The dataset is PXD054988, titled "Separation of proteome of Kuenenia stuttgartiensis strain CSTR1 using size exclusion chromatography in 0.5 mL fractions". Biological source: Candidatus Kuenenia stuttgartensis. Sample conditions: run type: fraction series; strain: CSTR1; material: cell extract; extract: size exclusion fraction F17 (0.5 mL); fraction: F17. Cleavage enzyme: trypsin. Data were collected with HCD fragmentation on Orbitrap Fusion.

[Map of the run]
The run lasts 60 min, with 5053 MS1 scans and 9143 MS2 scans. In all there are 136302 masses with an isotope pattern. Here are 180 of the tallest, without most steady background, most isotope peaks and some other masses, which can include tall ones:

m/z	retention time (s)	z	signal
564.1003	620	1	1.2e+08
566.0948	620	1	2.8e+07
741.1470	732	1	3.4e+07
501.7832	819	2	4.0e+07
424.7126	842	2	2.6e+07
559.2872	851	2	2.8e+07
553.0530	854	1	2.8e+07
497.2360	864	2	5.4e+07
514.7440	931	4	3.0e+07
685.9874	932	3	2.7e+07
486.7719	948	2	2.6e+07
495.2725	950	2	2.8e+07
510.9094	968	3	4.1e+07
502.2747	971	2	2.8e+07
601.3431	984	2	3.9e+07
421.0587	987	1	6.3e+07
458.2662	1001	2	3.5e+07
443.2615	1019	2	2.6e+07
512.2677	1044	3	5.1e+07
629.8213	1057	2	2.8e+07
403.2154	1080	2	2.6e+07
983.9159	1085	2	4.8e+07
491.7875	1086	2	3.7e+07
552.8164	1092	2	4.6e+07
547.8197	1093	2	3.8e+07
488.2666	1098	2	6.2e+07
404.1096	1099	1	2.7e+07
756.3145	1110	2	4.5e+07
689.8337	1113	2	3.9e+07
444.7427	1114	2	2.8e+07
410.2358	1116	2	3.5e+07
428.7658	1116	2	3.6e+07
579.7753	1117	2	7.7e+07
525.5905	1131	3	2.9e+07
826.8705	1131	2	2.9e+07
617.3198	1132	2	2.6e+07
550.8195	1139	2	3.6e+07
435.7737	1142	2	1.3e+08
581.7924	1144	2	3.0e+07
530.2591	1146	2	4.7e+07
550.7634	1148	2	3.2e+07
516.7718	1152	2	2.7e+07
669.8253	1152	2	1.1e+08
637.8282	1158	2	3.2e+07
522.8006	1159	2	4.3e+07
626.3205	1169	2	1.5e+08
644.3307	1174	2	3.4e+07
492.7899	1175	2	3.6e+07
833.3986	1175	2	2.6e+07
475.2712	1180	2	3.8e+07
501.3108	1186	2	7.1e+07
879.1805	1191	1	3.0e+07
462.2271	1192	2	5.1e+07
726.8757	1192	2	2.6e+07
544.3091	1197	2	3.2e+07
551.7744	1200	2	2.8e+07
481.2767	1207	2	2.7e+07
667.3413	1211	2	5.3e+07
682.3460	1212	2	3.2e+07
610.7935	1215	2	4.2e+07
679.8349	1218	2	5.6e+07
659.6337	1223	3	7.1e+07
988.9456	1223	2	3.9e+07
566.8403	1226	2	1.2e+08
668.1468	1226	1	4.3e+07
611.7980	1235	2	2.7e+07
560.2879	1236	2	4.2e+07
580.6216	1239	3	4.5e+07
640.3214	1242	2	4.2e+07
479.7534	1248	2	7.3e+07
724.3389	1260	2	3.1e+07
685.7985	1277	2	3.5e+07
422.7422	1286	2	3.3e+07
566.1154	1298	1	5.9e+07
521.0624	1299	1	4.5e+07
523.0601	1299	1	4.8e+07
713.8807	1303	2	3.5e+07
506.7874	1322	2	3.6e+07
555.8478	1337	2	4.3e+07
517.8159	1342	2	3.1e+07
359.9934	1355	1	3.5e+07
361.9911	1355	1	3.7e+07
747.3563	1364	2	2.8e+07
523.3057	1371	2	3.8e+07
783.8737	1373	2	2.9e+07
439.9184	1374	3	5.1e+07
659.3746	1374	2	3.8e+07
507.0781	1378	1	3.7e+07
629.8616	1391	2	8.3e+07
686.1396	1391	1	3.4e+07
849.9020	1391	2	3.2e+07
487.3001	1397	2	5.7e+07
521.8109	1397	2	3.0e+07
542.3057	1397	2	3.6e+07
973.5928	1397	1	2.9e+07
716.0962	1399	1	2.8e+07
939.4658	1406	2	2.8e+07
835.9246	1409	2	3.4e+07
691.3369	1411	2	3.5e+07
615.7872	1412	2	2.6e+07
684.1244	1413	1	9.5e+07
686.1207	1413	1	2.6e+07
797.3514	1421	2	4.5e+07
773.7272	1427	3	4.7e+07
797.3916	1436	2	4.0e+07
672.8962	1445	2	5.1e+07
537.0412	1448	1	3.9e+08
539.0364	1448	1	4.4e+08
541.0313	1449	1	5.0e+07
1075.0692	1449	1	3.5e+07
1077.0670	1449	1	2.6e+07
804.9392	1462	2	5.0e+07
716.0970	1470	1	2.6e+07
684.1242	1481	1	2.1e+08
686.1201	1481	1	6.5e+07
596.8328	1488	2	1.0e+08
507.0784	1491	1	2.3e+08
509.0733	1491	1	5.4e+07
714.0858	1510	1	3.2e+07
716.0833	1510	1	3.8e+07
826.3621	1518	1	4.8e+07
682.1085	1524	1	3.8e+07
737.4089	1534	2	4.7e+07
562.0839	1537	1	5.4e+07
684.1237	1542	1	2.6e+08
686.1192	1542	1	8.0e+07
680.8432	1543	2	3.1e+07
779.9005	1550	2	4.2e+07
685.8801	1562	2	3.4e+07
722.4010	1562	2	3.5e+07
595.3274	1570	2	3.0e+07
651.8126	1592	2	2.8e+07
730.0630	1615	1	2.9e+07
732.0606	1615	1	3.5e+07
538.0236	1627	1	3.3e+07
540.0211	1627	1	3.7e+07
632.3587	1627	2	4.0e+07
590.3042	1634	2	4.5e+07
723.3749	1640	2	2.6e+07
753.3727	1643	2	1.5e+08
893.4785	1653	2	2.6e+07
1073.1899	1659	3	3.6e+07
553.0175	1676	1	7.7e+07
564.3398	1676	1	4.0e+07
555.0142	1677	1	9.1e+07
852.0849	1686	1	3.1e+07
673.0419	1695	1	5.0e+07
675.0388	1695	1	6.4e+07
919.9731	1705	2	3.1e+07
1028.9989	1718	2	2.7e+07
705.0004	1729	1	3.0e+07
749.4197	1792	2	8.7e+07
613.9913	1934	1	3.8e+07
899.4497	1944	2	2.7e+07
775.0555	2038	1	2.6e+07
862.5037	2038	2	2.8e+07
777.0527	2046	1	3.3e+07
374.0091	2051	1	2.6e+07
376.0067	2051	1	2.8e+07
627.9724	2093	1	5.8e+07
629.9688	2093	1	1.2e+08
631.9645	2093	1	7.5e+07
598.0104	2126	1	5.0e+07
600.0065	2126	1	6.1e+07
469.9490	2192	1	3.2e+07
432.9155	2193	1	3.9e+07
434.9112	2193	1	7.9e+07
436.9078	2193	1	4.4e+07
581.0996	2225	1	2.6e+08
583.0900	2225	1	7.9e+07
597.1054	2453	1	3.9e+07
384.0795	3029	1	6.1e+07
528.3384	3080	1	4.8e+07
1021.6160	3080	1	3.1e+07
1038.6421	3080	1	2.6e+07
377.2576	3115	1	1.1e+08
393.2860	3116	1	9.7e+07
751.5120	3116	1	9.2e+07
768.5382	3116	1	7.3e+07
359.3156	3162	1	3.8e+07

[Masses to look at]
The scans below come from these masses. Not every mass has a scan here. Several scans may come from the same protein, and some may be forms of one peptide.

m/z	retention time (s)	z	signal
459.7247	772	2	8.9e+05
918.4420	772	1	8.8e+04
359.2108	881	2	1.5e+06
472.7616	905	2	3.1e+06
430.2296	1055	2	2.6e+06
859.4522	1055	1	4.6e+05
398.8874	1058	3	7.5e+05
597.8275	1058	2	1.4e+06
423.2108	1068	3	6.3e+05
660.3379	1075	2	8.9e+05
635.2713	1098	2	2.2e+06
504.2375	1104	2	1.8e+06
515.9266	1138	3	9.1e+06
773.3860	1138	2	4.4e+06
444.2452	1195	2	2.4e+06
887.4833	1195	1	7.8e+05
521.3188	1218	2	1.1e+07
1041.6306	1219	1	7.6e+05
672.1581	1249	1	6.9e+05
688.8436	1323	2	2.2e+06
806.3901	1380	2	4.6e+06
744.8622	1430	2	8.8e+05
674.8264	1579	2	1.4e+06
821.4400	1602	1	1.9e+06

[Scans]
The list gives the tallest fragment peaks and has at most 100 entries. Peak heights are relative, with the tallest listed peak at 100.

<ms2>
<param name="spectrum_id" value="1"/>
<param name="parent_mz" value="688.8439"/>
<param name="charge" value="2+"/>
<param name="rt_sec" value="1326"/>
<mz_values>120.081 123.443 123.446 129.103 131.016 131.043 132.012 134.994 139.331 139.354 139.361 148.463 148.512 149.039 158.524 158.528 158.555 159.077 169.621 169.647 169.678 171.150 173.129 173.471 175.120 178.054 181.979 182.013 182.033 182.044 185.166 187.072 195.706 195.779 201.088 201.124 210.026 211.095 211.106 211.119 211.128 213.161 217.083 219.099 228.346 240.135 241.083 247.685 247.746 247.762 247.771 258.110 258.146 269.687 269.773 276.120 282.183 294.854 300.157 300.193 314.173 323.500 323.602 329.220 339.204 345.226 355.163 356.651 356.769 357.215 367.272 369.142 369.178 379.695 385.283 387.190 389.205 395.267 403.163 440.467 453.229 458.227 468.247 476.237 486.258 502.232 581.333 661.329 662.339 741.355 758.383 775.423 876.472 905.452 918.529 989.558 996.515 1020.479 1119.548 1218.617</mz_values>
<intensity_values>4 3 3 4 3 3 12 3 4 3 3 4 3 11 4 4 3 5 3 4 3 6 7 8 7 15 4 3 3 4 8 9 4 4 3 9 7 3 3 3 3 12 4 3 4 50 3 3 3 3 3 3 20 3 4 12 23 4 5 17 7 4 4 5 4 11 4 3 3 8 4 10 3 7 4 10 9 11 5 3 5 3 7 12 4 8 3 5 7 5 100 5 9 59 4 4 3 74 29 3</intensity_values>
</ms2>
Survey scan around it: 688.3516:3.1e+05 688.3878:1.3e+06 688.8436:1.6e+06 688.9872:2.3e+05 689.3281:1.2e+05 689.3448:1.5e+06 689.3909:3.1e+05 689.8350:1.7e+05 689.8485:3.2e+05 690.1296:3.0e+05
Assigned peaks:
immonium F 120.081
b2 159.077
internal TV-CO 173.129
y1 175.120
internal DA 187.072
internal TV 201.124
b3-H2O 240.135
b3 258.146
internal TVV-H2O 282.183
internal TVV 300.193
internal VVD 314.173
a4 329.220
b4-H2O 339.204
y3 345.226
b4 357.215
y7 2+ 379.695
y8 2+ 453.229
y9-NH3 2+ 502.232
y6 661.329
y7-NH3 741.355
y7 758.383
y8 905.452
y9 1020.479
y10 1119.548
y11 1218.617
Putative IDs: {"GTVVDFPNSDAVR": "99%"}

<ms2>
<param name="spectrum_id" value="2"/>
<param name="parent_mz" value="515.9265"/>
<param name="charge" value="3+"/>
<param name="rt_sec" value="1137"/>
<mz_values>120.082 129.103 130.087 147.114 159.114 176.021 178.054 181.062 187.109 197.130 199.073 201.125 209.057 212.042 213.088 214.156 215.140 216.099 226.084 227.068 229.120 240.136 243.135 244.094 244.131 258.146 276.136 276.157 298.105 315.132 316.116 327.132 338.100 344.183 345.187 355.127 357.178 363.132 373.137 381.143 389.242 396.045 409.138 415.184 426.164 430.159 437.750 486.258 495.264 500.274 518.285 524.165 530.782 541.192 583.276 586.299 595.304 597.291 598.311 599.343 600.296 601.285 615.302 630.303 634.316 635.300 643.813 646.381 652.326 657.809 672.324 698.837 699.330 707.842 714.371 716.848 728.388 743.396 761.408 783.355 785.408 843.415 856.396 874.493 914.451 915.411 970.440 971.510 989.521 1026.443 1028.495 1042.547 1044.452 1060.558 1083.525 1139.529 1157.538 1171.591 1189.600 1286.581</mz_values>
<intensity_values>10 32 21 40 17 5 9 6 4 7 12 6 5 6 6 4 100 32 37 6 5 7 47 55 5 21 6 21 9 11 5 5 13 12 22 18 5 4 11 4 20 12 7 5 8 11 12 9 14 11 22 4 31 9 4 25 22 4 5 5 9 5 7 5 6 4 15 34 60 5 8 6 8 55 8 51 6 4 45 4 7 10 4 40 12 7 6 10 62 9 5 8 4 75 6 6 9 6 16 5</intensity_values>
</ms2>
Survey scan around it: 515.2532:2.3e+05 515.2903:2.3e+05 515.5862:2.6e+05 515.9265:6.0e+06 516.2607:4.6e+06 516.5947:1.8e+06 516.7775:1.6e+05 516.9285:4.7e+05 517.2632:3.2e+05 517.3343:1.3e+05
Assigned peaks:
y1-H2O 129.103
y1-NH3 130.087
y1 147.114
internal DL-CO 201.125
a2 215.140
internal EN-CO 216.099
internal EN-H2O 226.084
internal DL 229.120
b2 243.135
internal EN 244.094
internal DK 244.131
y2-H2O 258.146
y2 276.157
internal EAD-H2O 298.105
internal NEA 315.132
internal EAD 316.116
internal ENE-H2O 355.127
b3 357.178
internal ENE 373.137
y3 389.242
internal ADLD 415.184
internal NEAD 430.159
y7 2+ 437.750
y8-H2O 2+ 486.258
y8 2+ 495.264
y4-H2O 500.274
y4 518.285
y9 2+ 530.782
y10-H2O 2+ 586.299
y10 2+ 595.304
y11-NH3 2+ 643.813
y5 646.381
y11 2+ 652.326
y12-H2O 2+ 707.842
y12 2+ 716.848
y6-H2O 743.396
y6 761.408
y7 874.493
y8-H2O 971.510
y8 989.521
b9 1028.495
y9-H2O 1042.547
y9 1060.558
b10-H2O 1139.529
b10 1157.538
y10-H2O 1171.591
y10 1189.600
Putative IDs: {"IENEADLDKELEK": "99%"}

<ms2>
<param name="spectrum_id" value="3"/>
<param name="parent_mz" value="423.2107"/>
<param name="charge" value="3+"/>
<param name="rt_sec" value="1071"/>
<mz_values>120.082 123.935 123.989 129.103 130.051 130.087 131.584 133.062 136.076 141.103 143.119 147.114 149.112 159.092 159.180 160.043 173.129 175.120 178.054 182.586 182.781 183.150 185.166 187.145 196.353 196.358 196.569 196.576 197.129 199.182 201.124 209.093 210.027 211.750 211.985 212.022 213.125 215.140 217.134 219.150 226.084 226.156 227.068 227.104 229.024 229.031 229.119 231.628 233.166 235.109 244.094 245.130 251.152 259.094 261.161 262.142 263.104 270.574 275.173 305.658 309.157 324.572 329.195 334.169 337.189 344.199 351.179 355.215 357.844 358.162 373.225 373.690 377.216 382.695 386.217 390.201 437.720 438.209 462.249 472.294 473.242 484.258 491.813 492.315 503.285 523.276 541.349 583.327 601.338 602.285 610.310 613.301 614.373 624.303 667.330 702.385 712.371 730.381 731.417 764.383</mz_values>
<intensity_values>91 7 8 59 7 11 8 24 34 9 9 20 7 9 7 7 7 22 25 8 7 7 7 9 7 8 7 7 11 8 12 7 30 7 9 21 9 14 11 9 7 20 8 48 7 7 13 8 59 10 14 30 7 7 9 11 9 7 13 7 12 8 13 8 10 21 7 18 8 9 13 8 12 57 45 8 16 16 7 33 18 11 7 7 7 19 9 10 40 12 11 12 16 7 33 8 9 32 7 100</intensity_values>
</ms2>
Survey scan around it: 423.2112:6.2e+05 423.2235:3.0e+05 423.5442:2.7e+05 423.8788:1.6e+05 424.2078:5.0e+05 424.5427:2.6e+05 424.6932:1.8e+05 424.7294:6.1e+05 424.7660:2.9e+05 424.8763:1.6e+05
Assigned peaks:
immonium F 120.082
y1 175.120
a2 233.166
b2 261.161
y5 2+ 262.142
y6 2+ 305.658
y3 329.195
y7 2+ 334.169
y8-H2O 2+ 373.690
y8 2+ 382.695
y4 386.217
y9-H2O 2+ 437.720
y9-NH3 2+ 438.209
y5 523.276
y6 610.310
y7 667.330
y8 764.383
Putative IDs: {"LFDQPGSHGPGR": "99%"}

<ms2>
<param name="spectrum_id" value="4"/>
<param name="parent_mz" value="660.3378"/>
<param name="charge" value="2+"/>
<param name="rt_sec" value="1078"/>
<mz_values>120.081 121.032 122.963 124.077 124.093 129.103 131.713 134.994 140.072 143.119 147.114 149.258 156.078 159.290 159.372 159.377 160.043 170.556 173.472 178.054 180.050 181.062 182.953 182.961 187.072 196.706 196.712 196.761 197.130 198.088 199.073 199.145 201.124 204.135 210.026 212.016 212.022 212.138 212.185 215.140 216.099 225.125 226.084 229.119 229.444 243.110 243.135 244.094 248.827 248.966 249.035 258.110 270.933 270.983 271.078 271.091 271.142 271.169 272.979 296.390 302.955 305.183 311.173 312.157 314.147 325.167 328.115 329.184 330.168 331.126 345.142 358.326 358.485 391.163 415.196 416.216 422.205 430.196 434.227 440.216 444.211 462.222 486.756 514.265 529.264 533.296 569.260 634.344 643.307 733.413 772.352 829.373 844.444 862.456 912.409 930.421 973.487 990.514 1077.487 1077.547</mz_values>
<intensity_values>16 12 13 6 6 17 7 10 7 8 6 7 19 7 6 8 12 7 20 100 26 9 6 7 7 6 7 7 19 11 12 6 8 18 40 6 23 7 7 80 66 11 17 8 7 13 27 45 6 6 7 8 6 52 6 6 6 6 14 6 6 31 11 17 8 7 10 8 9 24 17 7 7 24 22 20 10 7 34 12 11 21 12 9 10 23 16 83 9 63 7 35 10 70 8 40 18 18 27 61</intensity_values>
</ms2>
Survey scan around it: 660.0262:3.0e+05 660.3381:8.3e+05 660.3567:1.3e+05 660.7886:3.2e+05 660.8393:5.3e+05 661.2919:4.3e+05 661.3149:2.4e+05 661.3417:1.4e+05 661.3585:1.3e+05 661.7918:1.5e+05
Assigned peaks:
y1-H2O 129.103
y1 147.114
y2 204.135
a2 215.140
b2-H2O 225.125
b2 243.135
y3 305.183
internal LSQ-H2O 311.173
b3-H2O 312.157
internal LSQ 329.184
b3 330.168
internal SQE 345.142
y4-H2O 416.216
y4 434.227
b4-H2O 440.216
internal SQEV 444.211
y9-H2O 2+ 486.756
y5 533.296
b5-H2O 569.260
y6 634.344
y7 733.413
y8-H2O 844.444
y8 862.456
y9-NH3 973.487
y9 990.514
y10 1077.547
Putative IDs: {"ELSQEVTVETGK": "99%"}

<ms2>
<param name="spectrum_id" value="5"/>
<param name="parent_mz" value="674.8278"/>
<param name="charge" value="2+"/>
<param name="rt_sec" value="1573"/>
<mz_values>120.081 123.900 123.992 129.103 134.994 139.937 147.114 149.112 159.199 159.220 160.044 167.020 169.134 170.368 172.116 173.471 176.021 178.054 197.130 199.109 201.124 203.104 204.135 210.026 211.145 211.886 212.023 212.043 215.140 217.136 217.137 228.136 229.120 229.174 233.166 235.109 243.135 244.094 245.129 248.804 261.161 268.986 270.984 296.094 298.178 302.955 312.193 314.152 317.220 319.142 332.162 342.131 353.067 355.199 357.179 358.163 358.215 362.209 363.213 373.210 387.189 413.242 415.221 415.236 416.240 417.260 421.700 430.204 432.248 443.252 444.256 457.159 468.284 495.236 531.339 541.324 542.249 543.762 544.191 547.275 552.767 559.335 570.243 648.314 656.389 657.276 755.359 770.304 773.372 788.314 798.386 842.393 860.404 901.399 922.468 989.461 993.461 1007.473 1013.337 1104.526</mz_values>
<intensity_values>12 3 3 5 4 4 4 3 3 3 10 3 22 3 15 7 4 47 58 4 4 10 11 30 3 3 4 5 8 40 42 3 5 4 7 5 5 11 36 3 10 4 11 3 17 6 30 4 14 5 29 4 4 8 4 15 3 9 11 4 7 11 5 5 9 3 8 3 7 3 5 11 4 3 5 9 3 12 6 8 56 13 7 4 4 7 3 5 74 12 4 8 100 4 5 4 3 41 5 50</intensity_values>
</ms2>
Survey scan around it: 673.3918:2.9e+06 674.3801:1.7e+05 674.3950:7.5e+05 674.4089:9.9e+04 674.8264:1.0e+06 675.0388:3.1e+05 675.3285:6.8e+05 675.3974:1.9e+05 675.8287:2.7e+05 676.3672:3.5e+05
Assigned peaks:
immonium F 120.081
y1-H2O 129.103
y1 147.114
internal DI-CO 201.124
y2 204.135
internal LP 211.145
internal PF-CO 217.136
a2 217.137
internal DI 229.120
internal FS 235.109
internal PF 245.129
internal PFS-H2O 314.152
y3 317.220
internal PFS 332.162
internal PED 342.131
internal LPF 358.215
y7 2+ 387.189
y4-NH3 415.221
y8-H2O 2+ 421.700
y4 432.248
internal PEDD 457.159
y9-H2O 2+ 495.236
y10-H2O 2+ 543.762
y5 547.275
y10 2+ 552.767
internal PEDDI 570.243
y7-H2O 755.359
y7 773.372
y8-H2O 842.393
y8 860.404
y9-H2O 989.461
y9 1007.473
y10 1104.526
Putative IDs: {"MLPFSPEDDIGK": "99%"}

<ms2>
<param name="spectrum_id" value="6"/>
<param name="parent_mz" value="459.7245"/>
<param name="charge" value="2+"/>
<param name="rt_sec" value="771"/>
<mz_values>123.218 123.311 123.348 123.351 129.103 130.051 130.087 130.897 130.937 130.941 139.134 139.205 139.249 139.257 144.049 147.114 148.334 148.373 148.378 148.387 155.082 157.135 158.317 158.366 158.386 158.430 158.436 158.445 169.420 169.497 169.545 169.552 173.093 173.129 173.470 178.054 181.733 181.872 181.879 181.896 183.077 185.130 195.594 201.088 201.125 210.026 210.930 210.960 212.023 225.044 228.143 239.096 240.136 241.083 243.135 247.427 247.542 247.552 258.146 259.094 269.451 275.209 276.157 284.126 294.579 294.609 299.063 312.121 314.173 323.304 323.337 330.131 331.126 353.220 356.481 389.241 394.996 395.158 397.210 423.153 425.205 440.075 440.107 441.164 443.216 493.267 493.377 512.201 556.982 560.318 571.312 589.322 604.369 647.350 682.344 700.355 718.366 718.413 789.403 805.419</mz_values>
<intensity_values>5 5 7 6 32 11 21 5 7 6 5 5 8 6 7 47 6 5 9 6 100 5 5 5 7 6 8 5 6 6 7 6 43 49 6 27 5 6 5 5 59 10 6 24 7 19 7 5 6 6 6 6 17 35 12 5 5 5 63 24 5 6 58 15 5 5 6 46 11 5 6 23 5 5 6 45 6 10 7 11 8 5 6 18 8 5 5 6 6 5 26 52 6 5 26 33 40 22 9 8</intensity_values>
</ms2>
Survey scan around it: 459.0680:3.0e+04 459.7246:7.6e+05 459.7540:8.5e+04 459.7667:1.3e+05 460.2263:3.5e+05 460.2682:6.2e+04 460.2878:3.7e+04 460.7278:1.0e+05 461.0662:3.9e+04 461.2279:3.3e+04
Assigned peaks:
y1-H2O 129.103
y1-NH3 130.087
y1 147.114
internal AL-CO 157.135
a2 173.093
b2-H2O 183.077
internal AL 185.130
b2 201.088
internal EE-H2O 241.083
internal LE 243.135
y2-H2O 258.146
internal EE 259.094
y2 276.157
b3-H2O 312.121
internal EAL 314.173
b3 330.131
y3 389.241
b4-H2O 441.164
internal EEAL 443.216
b5-H2O 512.201
y5-H2O 571.312
y5 589.322
y6-H2O 700.355
y6 718.366
y7 789.403
Putative IDs: {"EAEEALEK": "99%"}

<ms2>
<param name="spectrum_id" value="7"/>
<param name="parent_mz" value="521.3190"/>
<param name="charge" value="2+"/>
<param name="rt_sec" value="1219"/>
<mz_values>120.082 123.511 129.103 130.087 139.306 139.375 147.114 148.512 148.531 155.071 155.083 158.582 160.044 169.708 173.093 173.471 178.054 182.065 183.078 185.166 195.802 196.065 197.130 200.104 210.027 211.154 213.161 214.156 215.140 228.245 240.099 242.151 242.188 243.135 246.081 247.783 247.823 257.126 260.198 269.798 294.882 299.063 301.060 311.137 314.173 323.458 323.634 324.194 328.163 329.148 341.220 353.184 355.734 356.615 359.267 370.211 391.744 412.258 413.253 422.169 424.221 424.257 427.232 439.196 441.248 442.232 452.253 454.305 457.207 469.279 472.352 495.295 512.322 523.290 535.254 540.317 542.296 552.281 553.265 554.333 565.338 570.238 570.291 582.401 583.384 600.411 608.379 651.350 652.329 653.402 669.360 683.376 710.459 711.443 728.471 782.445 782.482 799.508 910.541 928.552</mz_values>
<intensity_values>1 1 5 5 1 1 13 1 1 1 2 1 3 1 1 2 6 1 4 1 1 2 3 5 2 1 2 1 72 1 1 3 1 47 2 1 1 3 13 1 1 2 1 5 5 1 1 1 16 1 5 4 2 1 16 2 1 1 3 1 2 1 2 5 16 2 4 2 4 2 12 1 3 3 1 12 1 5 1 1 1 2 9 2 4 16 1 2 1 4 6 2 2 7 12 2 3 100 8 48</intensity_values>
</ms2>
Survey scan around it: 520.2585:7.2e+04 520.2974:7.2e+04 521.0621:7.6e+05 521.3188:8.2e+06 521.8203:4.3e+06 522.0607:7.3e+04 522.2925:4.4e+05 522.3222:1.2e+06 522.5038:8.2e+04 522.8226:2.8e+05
Assigned peaks:
y1-H2O 129.103
y1-NH3 130.087
y1 147.114
internal IV-CO 185.166
internal AQ 200.104
internal IV 213.161
internal QI-CO 214.156
a2 215.140
internal QI 242.151
y2-H2O 242.188
b2 243.135
internal QQ 257.126
y2 260.198
internal EAQ-H2O 311.137
b3 314.173
internal AQQ 328.163
internal EAQ 329.148
internal QIV 341.220
y3 359.267
internal QQI 370.211
y7-NH3 2+ 391.744
b4-H2O 424.221
internal AQQI 441.248
b4 442.232
internal QIVL 454.305
internal EAQQ 457.207
internal QQIV 469.279
y4 472.352
parent-H2O 2+ 512.322
a5 542.296
b5-H2O 552.281
b5-NH3 553.265
b5 570.291
y5-NH3 583.384
y5 600.411
b6 683.376
y6-NH3 711.443
y6 728.471
b7 782.445
y7-NH3 782.482
y7 799.508
y8-H2O 910.541
y8 928.552
Putative IDs: {"IEAQQIVLK": "99%"}

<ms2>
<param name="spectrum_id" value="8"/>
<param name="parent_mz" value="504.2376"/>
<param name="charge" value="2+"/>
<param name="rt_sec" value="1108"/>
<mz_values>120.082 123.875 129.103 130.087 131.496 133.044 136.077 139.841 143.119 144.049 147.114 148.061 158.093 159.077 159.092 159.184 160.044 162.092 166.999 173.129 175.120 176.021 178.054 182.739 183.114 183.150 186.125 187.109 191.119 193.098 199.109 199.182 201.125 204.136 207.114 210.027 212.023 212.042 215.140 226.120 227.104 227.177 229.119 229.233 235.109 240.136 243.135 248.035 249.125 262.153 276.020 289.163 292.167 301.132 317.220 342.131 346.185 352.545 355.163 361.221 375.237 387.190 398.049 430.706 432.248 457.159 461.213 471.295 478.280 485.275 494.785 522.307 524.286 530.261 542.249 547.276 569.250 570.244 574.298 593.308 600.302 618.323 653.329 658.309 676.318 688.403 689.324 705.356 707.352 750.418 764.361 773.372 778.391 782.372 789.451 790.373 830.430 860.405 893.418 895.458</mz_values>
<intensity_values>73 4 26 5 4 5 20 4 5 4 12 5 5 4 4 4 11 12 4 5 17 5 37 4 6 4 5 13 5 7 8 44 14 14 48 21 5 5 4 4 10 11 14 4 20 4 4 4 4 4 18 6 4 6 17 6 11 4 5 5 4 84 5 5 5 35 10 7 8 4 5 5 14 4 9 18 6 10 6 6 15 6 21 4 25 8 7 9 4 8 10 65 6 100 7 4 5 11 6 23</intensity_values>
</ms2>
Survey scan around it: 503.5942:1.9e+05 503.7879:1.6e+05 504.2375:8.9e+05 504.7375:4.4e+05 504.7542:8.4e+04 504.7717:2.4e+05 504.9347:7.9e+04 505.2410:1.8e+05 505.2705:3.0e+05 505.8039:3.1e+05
Compared with scan 5, this peptide measures about 341.18 Da lighter. Recurring here: that scan's y1, y2, y3, y4, y5, y7, y7 2+ and y8.
Assigned peaks:
immonium F 120.082
y1-H2O 129.103
y1-NH3 130.087
y1 147.114
y2-H2O 186.125
y2-NH3 187.109
y2 204.136
a2 207.114
b2 235.109
y3 317.220
internal PED 342.131
y7 2+ 387.190
y8 2+ 430.706
y4 432.248
internal PEDD 457.159
y5 547.276
internal PEDDI 570.244
y6-H2O 658.309
y6 676.318
y7 773.372
y8 860.405
Putative IDs: {"FSPEDDIGK": "99%"}

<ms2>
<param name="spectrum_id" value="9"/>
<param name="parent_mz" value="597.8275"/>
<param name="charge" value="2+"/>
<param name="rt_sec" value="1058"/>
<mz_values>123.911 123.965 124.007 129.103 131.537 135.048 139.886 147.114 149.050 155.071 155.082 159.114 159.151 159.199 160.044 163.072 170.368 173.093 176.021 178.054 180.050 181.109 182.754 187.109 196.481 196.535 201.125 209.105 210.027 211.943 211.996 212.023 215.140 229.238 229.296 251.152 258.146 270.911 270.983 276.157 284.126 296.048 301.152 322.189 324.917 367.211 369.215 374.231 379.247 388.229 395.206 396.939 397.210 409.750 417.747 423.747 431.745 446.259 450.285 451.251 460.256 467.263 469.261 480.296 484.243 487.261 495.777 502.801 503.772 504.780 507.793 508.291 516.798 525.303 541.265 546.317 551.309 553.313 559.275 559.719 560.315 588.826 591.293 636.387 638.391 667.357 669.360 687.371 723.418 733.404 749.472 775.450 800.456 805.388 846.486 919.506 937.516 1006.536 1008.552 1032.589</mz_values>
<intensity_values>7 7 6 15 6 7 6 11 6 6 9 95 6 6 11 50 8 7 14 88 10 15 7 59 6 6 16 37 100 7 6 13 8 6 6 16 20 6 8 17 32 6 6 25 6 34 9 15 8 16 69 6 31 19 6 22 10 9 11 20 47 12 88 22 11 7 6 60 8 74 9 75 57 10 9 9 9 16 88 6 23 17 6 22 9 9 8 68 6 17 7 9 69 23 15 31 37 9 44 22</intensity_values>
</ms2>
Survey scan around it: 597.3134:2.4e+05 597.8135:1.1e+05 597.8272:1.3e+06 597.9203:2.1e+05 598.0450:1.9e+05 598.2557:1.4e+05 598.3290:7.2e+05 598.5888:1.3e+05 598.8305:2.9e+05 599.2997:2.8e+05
Assigned peaks:
internal PG 155.082
a2 159.114
y2 163.072
internal AH-CO 181.109
b2 187.109
internal LS 201.125
internal AH 209.105
internal HL 251.152
b3 258.146
y3 276.157
internal PGE 284.126
internal AHL 322.189
a4 367.211
internal HLK 379.247
b4 395.206
internal PGEL 397.210
internal AHLK 450.285
b9-H2O 2+ 451.251
b9 2+ 460.256
y9 2+ 469.261
a5 480.296
internal PGELS 484.243
y10-H2O 2+ 495.777
y10 2+ 504.780
b10-H2O 2+ 507.793
b5 508.291
b10 2+ 516.798
y6-H2O 541.265
b11-H2O 2+ 551.309
y6 559.275
b11 2+ 560.315
parent-H2O 2+ 588.826
b6 636.387
y7-H2O 669.360
y7 687.371
y8 800.456
b9 919.506
y9 937.516
y10 1008.552
b10 1032.589
Putative IDs: {"SVAHLKPGELSG": "99%"}

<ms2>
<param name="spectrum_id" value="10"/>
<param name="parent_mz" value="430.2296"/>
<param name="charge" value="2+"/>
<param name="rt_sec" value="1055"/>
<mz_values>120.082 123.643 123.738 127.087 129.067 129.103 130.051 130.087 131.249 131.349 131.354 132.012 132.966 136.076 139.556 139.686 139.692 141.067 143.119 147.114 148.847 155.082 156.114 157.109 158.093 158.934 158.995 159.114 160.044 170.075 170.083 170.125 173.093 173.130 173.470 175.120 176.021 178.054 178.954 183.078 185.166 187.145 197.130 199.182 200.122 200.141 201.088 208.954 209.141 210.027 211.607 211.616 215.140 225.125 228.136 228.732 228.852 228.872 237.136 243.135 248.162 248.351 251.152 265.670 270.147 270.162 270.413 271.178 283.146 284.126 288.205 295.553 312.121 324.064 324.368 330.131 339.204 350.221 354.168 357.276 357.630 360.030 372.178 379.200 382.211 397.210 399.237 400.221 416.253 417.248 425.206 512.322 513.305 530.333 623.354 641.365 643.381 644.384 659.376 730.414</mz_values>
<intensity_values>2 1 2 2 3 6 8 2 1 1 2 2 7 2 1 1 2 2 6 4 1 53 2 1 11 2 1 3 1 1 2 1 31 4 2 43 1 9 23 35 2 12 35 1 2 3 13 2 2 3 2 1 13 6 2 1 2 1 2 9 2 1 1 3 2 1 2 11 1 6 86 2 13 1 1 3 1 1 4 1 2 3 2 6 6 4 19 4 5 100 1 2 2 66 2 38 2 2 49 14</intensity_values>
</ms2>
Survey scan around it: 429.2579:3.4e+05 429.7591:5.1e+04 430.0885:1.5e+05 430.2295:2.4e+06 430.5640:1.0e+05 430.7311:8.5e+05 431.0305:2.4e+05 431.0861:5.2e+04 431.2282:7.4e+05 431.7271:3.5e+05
Assigned peaks:
y1-H2O 157.109
y1-NH3 158.093
a2 173.093
y1 175.120
b2-H2O 183.078
b2 201.088
internal EI-CO 215.140
internal EI-H2O 225.125
internal EI 243.135
y4 2+ 265.670
y2-NH3 271.178
y2 288.205
b3-H2O 312.121
b3 330.131
internal EIE-H2O 354.168
internal EIE 372.178
y3-H2O 399.237
y3-NH3 400.221
y3 417.248
b4-H2O 425.206
y4-H2O 512.322
y4-NH3 513.305
y4 530.333
y5-H2O 641.365
y5 659.376
y6 730.414
Putative IDs: {"EAEIELR": "98%"}

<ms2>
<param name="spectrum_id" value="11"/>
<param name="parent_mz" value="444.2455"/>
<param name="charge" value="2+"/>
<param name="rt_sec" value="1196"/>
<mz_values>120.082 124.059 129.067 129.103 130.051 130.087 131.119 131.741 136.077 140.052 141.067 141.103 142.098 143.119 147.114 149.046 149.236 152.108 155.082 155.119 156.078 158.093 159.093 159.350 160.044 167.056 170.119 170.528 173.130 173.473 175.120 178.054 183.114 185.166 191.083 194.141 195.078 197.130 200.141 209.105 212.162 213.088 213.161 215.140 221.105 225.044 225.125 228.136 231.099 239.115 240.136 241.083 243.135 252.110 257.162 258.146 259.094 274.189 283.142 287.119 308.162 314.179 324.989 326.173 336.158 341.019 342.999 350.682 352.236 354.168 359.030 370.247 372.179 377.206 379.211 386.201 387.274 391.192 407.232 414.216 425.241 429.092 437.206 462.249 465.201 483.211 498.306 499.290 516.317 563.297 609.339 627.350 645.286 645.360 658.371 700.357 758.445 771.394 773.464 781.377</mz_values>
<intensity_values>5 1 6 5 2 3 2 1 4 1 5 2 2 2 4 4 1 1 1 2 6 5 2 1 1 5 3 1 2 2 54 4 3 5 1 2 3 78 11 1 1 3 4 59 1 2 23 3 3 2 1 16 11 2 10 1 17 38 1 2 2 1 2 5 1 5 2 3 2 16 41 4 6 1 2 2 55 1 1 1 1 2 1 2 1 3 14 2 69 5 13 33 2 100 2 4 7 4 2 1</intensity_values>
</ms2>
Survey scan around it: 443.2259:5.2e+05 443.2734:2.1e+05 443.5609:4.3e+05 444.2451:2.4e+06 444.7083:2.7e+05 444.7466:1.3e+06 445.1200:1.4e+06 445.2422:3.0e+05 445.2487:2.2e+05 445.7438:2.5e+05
Assigned peaks:
y1-NH3 158.093
y1 175.120
internal LV-CO 185.166
internal LV 213.161
a2 215.140
b2-H2O 225.125
internal EE-CO 231.099
internal EE-H2O 241.083
b2 243.135
y2-NH3 257.162
internal EE 259.094
y2 274.189
y5-H2O 2+ 314.179
b3-H2O 354.168
y3-NH3 370.247
b3 372.179
y3 387.274
b4-H2O 483.211
y4-H2O 498.306
y4-NH3 499.290
y4 516.317
y5-H2O 627.350
y5 645.360
y6 758.445
Putative IDs: {"ELEELVR": "99%"}

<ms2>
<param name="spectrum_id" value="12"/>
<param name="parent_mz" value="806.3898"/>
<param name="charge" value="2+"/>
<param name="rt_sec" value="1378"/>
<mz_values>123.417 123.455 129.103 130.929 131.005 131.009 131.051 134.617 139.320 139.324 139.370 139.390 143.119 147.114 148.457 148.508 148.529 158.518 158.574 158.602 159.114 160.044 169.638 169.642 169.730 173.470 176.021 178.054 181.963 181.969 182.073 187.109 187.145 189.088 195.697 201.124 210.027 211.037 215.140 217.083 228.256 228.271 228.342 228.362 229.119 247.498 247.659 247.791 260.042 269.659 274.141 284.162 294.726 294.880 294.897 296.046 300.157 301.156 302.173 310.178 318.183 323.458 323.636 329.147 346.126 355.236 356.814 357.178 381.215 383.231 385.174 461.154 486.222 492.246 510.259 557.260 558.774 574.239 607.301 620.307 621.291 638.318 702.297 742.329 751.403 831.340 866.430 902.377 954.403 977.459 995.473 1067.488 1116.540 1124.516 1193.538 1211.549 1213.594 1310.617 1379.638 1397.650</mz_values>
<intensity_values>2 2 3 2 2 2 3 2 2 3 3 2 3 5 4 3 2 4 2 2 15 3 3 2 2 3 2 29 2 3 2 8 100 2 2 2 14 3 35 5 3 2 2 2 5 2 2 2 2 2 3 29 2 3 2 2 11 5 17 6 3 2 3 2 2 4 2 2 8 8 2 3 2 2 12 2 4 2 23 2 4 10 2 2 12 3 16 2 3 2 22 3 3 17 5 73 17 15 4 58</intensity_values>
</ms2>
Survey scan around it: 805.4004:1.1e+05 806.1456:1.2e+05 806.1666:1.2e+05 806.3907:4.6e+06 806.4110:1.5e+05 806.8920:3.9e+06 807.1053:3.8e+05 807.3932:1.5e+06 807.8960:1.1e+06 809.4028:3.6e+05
Assigned peaks:
y1-H2O 129.103
y1 147.114
internal SV-CO 159.114
internal SV 187.109
a2 187.145
internal SE-CO 189.088
internal IS 201.124
b2 215.140
internal SE 217.083
internal DL 229.119
internal SVS 274.141
b3-H2O 284.162
b3 302.173
y2 310.178
internal QEA 329.147
internal SEE 346.126
internal DLQ 357.178
y3 381.215
b4-H2O 383.231
internal SEED 461.154
internal EDLQ 486.222
y4-H2O 492.246
y4 510.259
y5-H2O 620.307
y5-NH3 621.291
y5 638.318
y6 751.403
y7 866.430
y8-H2O 977.459
y8 995.473
y9 1124.516
y10-H2O 1193.538
y10 1211.549
y11 1310.617
y12-H2O 1379.638
y12 1397.650
Putative IDs: {"TISVSEEDLQEAYK": "99%"}

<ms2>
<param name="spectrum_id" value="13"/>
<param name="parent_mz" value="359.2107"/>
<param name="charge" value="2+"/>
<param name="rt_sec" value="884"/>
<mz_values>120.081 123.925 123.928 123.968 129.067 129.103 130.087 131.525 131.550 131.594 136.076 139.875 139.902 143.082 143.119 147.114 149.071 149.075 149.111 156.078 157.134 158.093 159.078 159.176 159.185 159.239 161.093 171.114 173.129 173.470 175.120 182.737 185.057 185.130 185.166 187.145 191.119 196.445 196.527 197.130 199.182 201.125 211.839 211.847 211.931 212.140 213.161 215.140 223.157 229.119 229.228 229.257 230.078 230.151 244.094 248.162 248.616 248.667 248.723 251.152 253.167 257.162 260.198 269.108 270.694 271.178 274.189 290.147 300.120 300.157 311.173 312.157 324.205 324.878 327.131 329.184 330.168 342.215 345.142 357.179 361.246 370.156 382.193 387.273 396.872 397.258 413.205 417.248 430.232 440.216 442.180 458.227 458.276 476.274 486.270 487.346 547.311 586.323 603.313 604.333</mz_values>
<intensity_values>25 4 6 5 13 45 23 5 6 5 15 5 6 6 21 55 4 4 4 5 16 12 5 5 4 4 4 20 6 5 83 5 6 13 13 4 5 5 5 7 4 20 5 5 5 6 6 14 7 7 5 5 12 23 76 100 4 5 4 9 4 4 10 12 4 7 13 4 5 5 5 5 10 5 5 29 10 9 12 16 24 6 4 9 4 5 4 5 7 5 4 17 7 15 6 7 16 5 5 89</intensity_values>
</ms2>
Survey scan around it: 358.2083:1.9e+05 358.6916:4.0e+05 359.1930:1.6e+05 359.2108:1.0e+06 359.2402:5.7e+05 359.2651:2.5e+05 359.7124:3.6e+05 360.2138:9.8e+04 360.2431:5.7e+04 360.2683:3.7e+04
Assigned peaks:
y1-H2O 129.103
y1-NH3 130.087
a2 143.119
y1 147.114
b2 171.114
y2-H2O 230.151
internal GAD 244.094
y2 248.162
internal ADI 300.157
internal DIT-H2O 312.157
a4 329.184
internal DIT 330.168
b4 357.179
y3 361.246
y4 476.274
y5 547.311
y6-H2O 586.323
y6 604.333
Putative IDs: {"LGADITK": "95%"}

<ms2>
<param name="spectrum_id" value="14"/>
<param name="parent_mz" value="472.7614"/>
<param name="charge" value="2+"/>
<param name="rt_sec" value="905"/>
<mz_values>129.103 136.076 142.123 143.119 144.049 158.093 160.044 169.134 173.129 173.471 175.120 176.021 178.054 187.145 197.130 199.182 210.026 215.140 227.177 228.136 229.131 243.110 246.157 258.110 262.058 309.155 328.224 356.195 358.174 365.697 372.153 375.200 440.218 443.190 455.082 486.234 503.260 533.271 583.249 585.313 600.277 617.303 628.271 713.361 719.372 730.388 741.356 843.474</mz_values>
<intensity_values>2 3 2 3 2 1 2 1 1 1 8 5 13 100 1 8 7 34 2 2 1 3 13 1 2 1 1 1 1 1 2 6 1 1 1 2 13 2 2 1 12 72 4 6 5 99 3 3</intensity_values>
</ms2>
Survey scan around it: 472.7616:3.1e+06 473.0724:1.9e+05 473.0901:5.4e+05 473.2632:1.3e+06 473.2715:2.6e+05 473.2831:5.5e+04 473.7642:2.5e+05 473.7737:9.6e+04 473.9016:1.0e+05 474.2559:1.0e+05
Assigned peaks:
y1-NH3 158.093
y1 175.120
a2 187.145
b2-H2O 197.130
internal LI-CO 199.182
b2 215.140
internal LI 227.177
internal IN 228.136
y2-NH3 229.131
internal NQ 243.110
y2 246.157
internal QE 258.110
y5 2+ 309.155
b3 328.224
internal INQ 356.195
y3-NH3 358.174
y6 2+ 365.697
internal NQE 372.153
y3 375.200
internal NQEA 443.190
y4-NH3 486.234
y4 503.260
y5-NH3 600.277
y5 617.303
y6-NH3 713.361
y6 730.388
y7 843.474
Putative IDs: {"TLINQEAR": "99%"}

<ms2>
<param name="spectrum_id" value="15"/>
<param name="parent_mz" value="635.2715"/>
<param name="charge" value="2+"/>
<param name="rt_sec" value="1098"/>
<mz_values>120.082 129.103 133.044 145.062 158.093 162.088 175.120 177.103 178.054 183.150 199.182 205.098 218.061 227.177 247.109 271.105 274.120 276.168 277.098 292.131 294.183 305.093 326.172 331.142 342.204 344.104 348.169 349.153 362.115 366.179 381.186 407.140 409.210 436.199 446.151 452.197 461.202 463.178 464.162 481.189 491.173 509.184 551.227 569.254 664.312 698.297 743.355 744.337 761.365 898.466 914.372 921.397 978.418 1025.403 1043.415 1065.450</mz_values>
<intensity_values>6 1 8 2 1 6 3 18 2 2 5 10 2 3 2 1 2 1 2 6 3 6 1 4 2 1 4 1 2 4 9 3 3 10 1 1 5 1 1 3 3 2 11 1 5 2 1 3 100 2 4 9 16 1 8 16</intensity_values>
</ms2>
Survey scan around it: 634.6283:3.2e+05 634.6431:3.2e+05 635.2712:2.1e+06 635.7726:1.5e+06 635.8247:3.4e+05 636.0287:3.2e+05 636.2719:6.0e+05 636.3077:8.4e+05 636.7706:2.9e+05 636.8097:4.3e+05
Assigned peaks: nothing assigned
Putative IDs: no peptide assigned

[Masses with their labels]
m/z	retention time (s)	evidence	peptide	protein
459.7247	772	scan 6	EAEEALEK	psrA
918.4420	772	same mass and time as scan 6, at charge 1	EAEEALEK	psrA
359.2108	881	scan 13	LGADITK	psrA
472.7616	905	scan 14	TLINQEAR	psrA
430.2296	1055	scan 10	EAEIELR	psrA
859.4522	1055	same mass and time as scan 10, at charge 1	EAEIELR	psrA
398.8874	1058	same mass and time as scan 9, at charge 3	SVAHLKPGELSG	psrA
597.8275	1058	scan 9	SVAHLKPGELSG	psrA
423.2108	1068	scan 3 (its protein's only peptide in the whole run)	LFDQPGSHGPGR	Putative (Monoheme) protein (A0A6G7GLE7) (rests on one peptide)
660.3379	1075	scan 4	ELSQEVTVETGK	Rhamnogalacturonan lyase domain-containing protein (Q1PZD9)
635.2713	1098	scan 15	no label	-
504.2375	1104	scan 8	FSPEDDIGK	psrA
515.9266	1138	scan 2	IENEADLDKELEK	psrA
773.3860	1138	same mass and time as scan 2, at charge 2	IENEADLDKELEK	psrA
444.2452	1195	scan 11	ELEELVR	psrA
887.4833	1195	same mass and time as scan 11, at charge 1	ELEELVR	psrA
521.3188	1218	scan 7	IEAQQIVLK	psrA
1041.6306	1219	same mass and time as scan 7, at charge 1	IEAQQIVLK	psrA
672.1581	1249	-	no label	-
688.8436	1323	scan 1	GTVVDFPNSDAVR	Rhamnogalacturonan lyase domain-containing protein (Q1PZD9)
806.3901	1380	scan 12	TISVSEEDLQEAYK	psrA
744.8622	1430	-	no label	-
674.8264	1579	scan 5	MLPFSPEDDIGK	psrA
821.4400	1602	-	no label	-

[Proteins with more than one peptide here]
- Scans 1 and 4: 2 peptides of Rhamnogalacturonan lyase domain-containing protein (kustd1699, Q1PZD9, Kuenenia stuttgartiensis). These scans cover residues 142-154 and 240-251 of its 263 residues.
- Scans 2, 5, 6, 7, 8, 9, 10, 11, 12, 13 and 14: 11 peptides of Peptidyl-prolyl cis-trans isomerase ppiD (psrA, Q1Q5X6, Kuenenia stuttgartiensis). These scans cover residues 81-88, 120-132, 151-157, 165-178, 185-193, 197-204, 207-213, 231-254 and 284-290 of its 318 residues.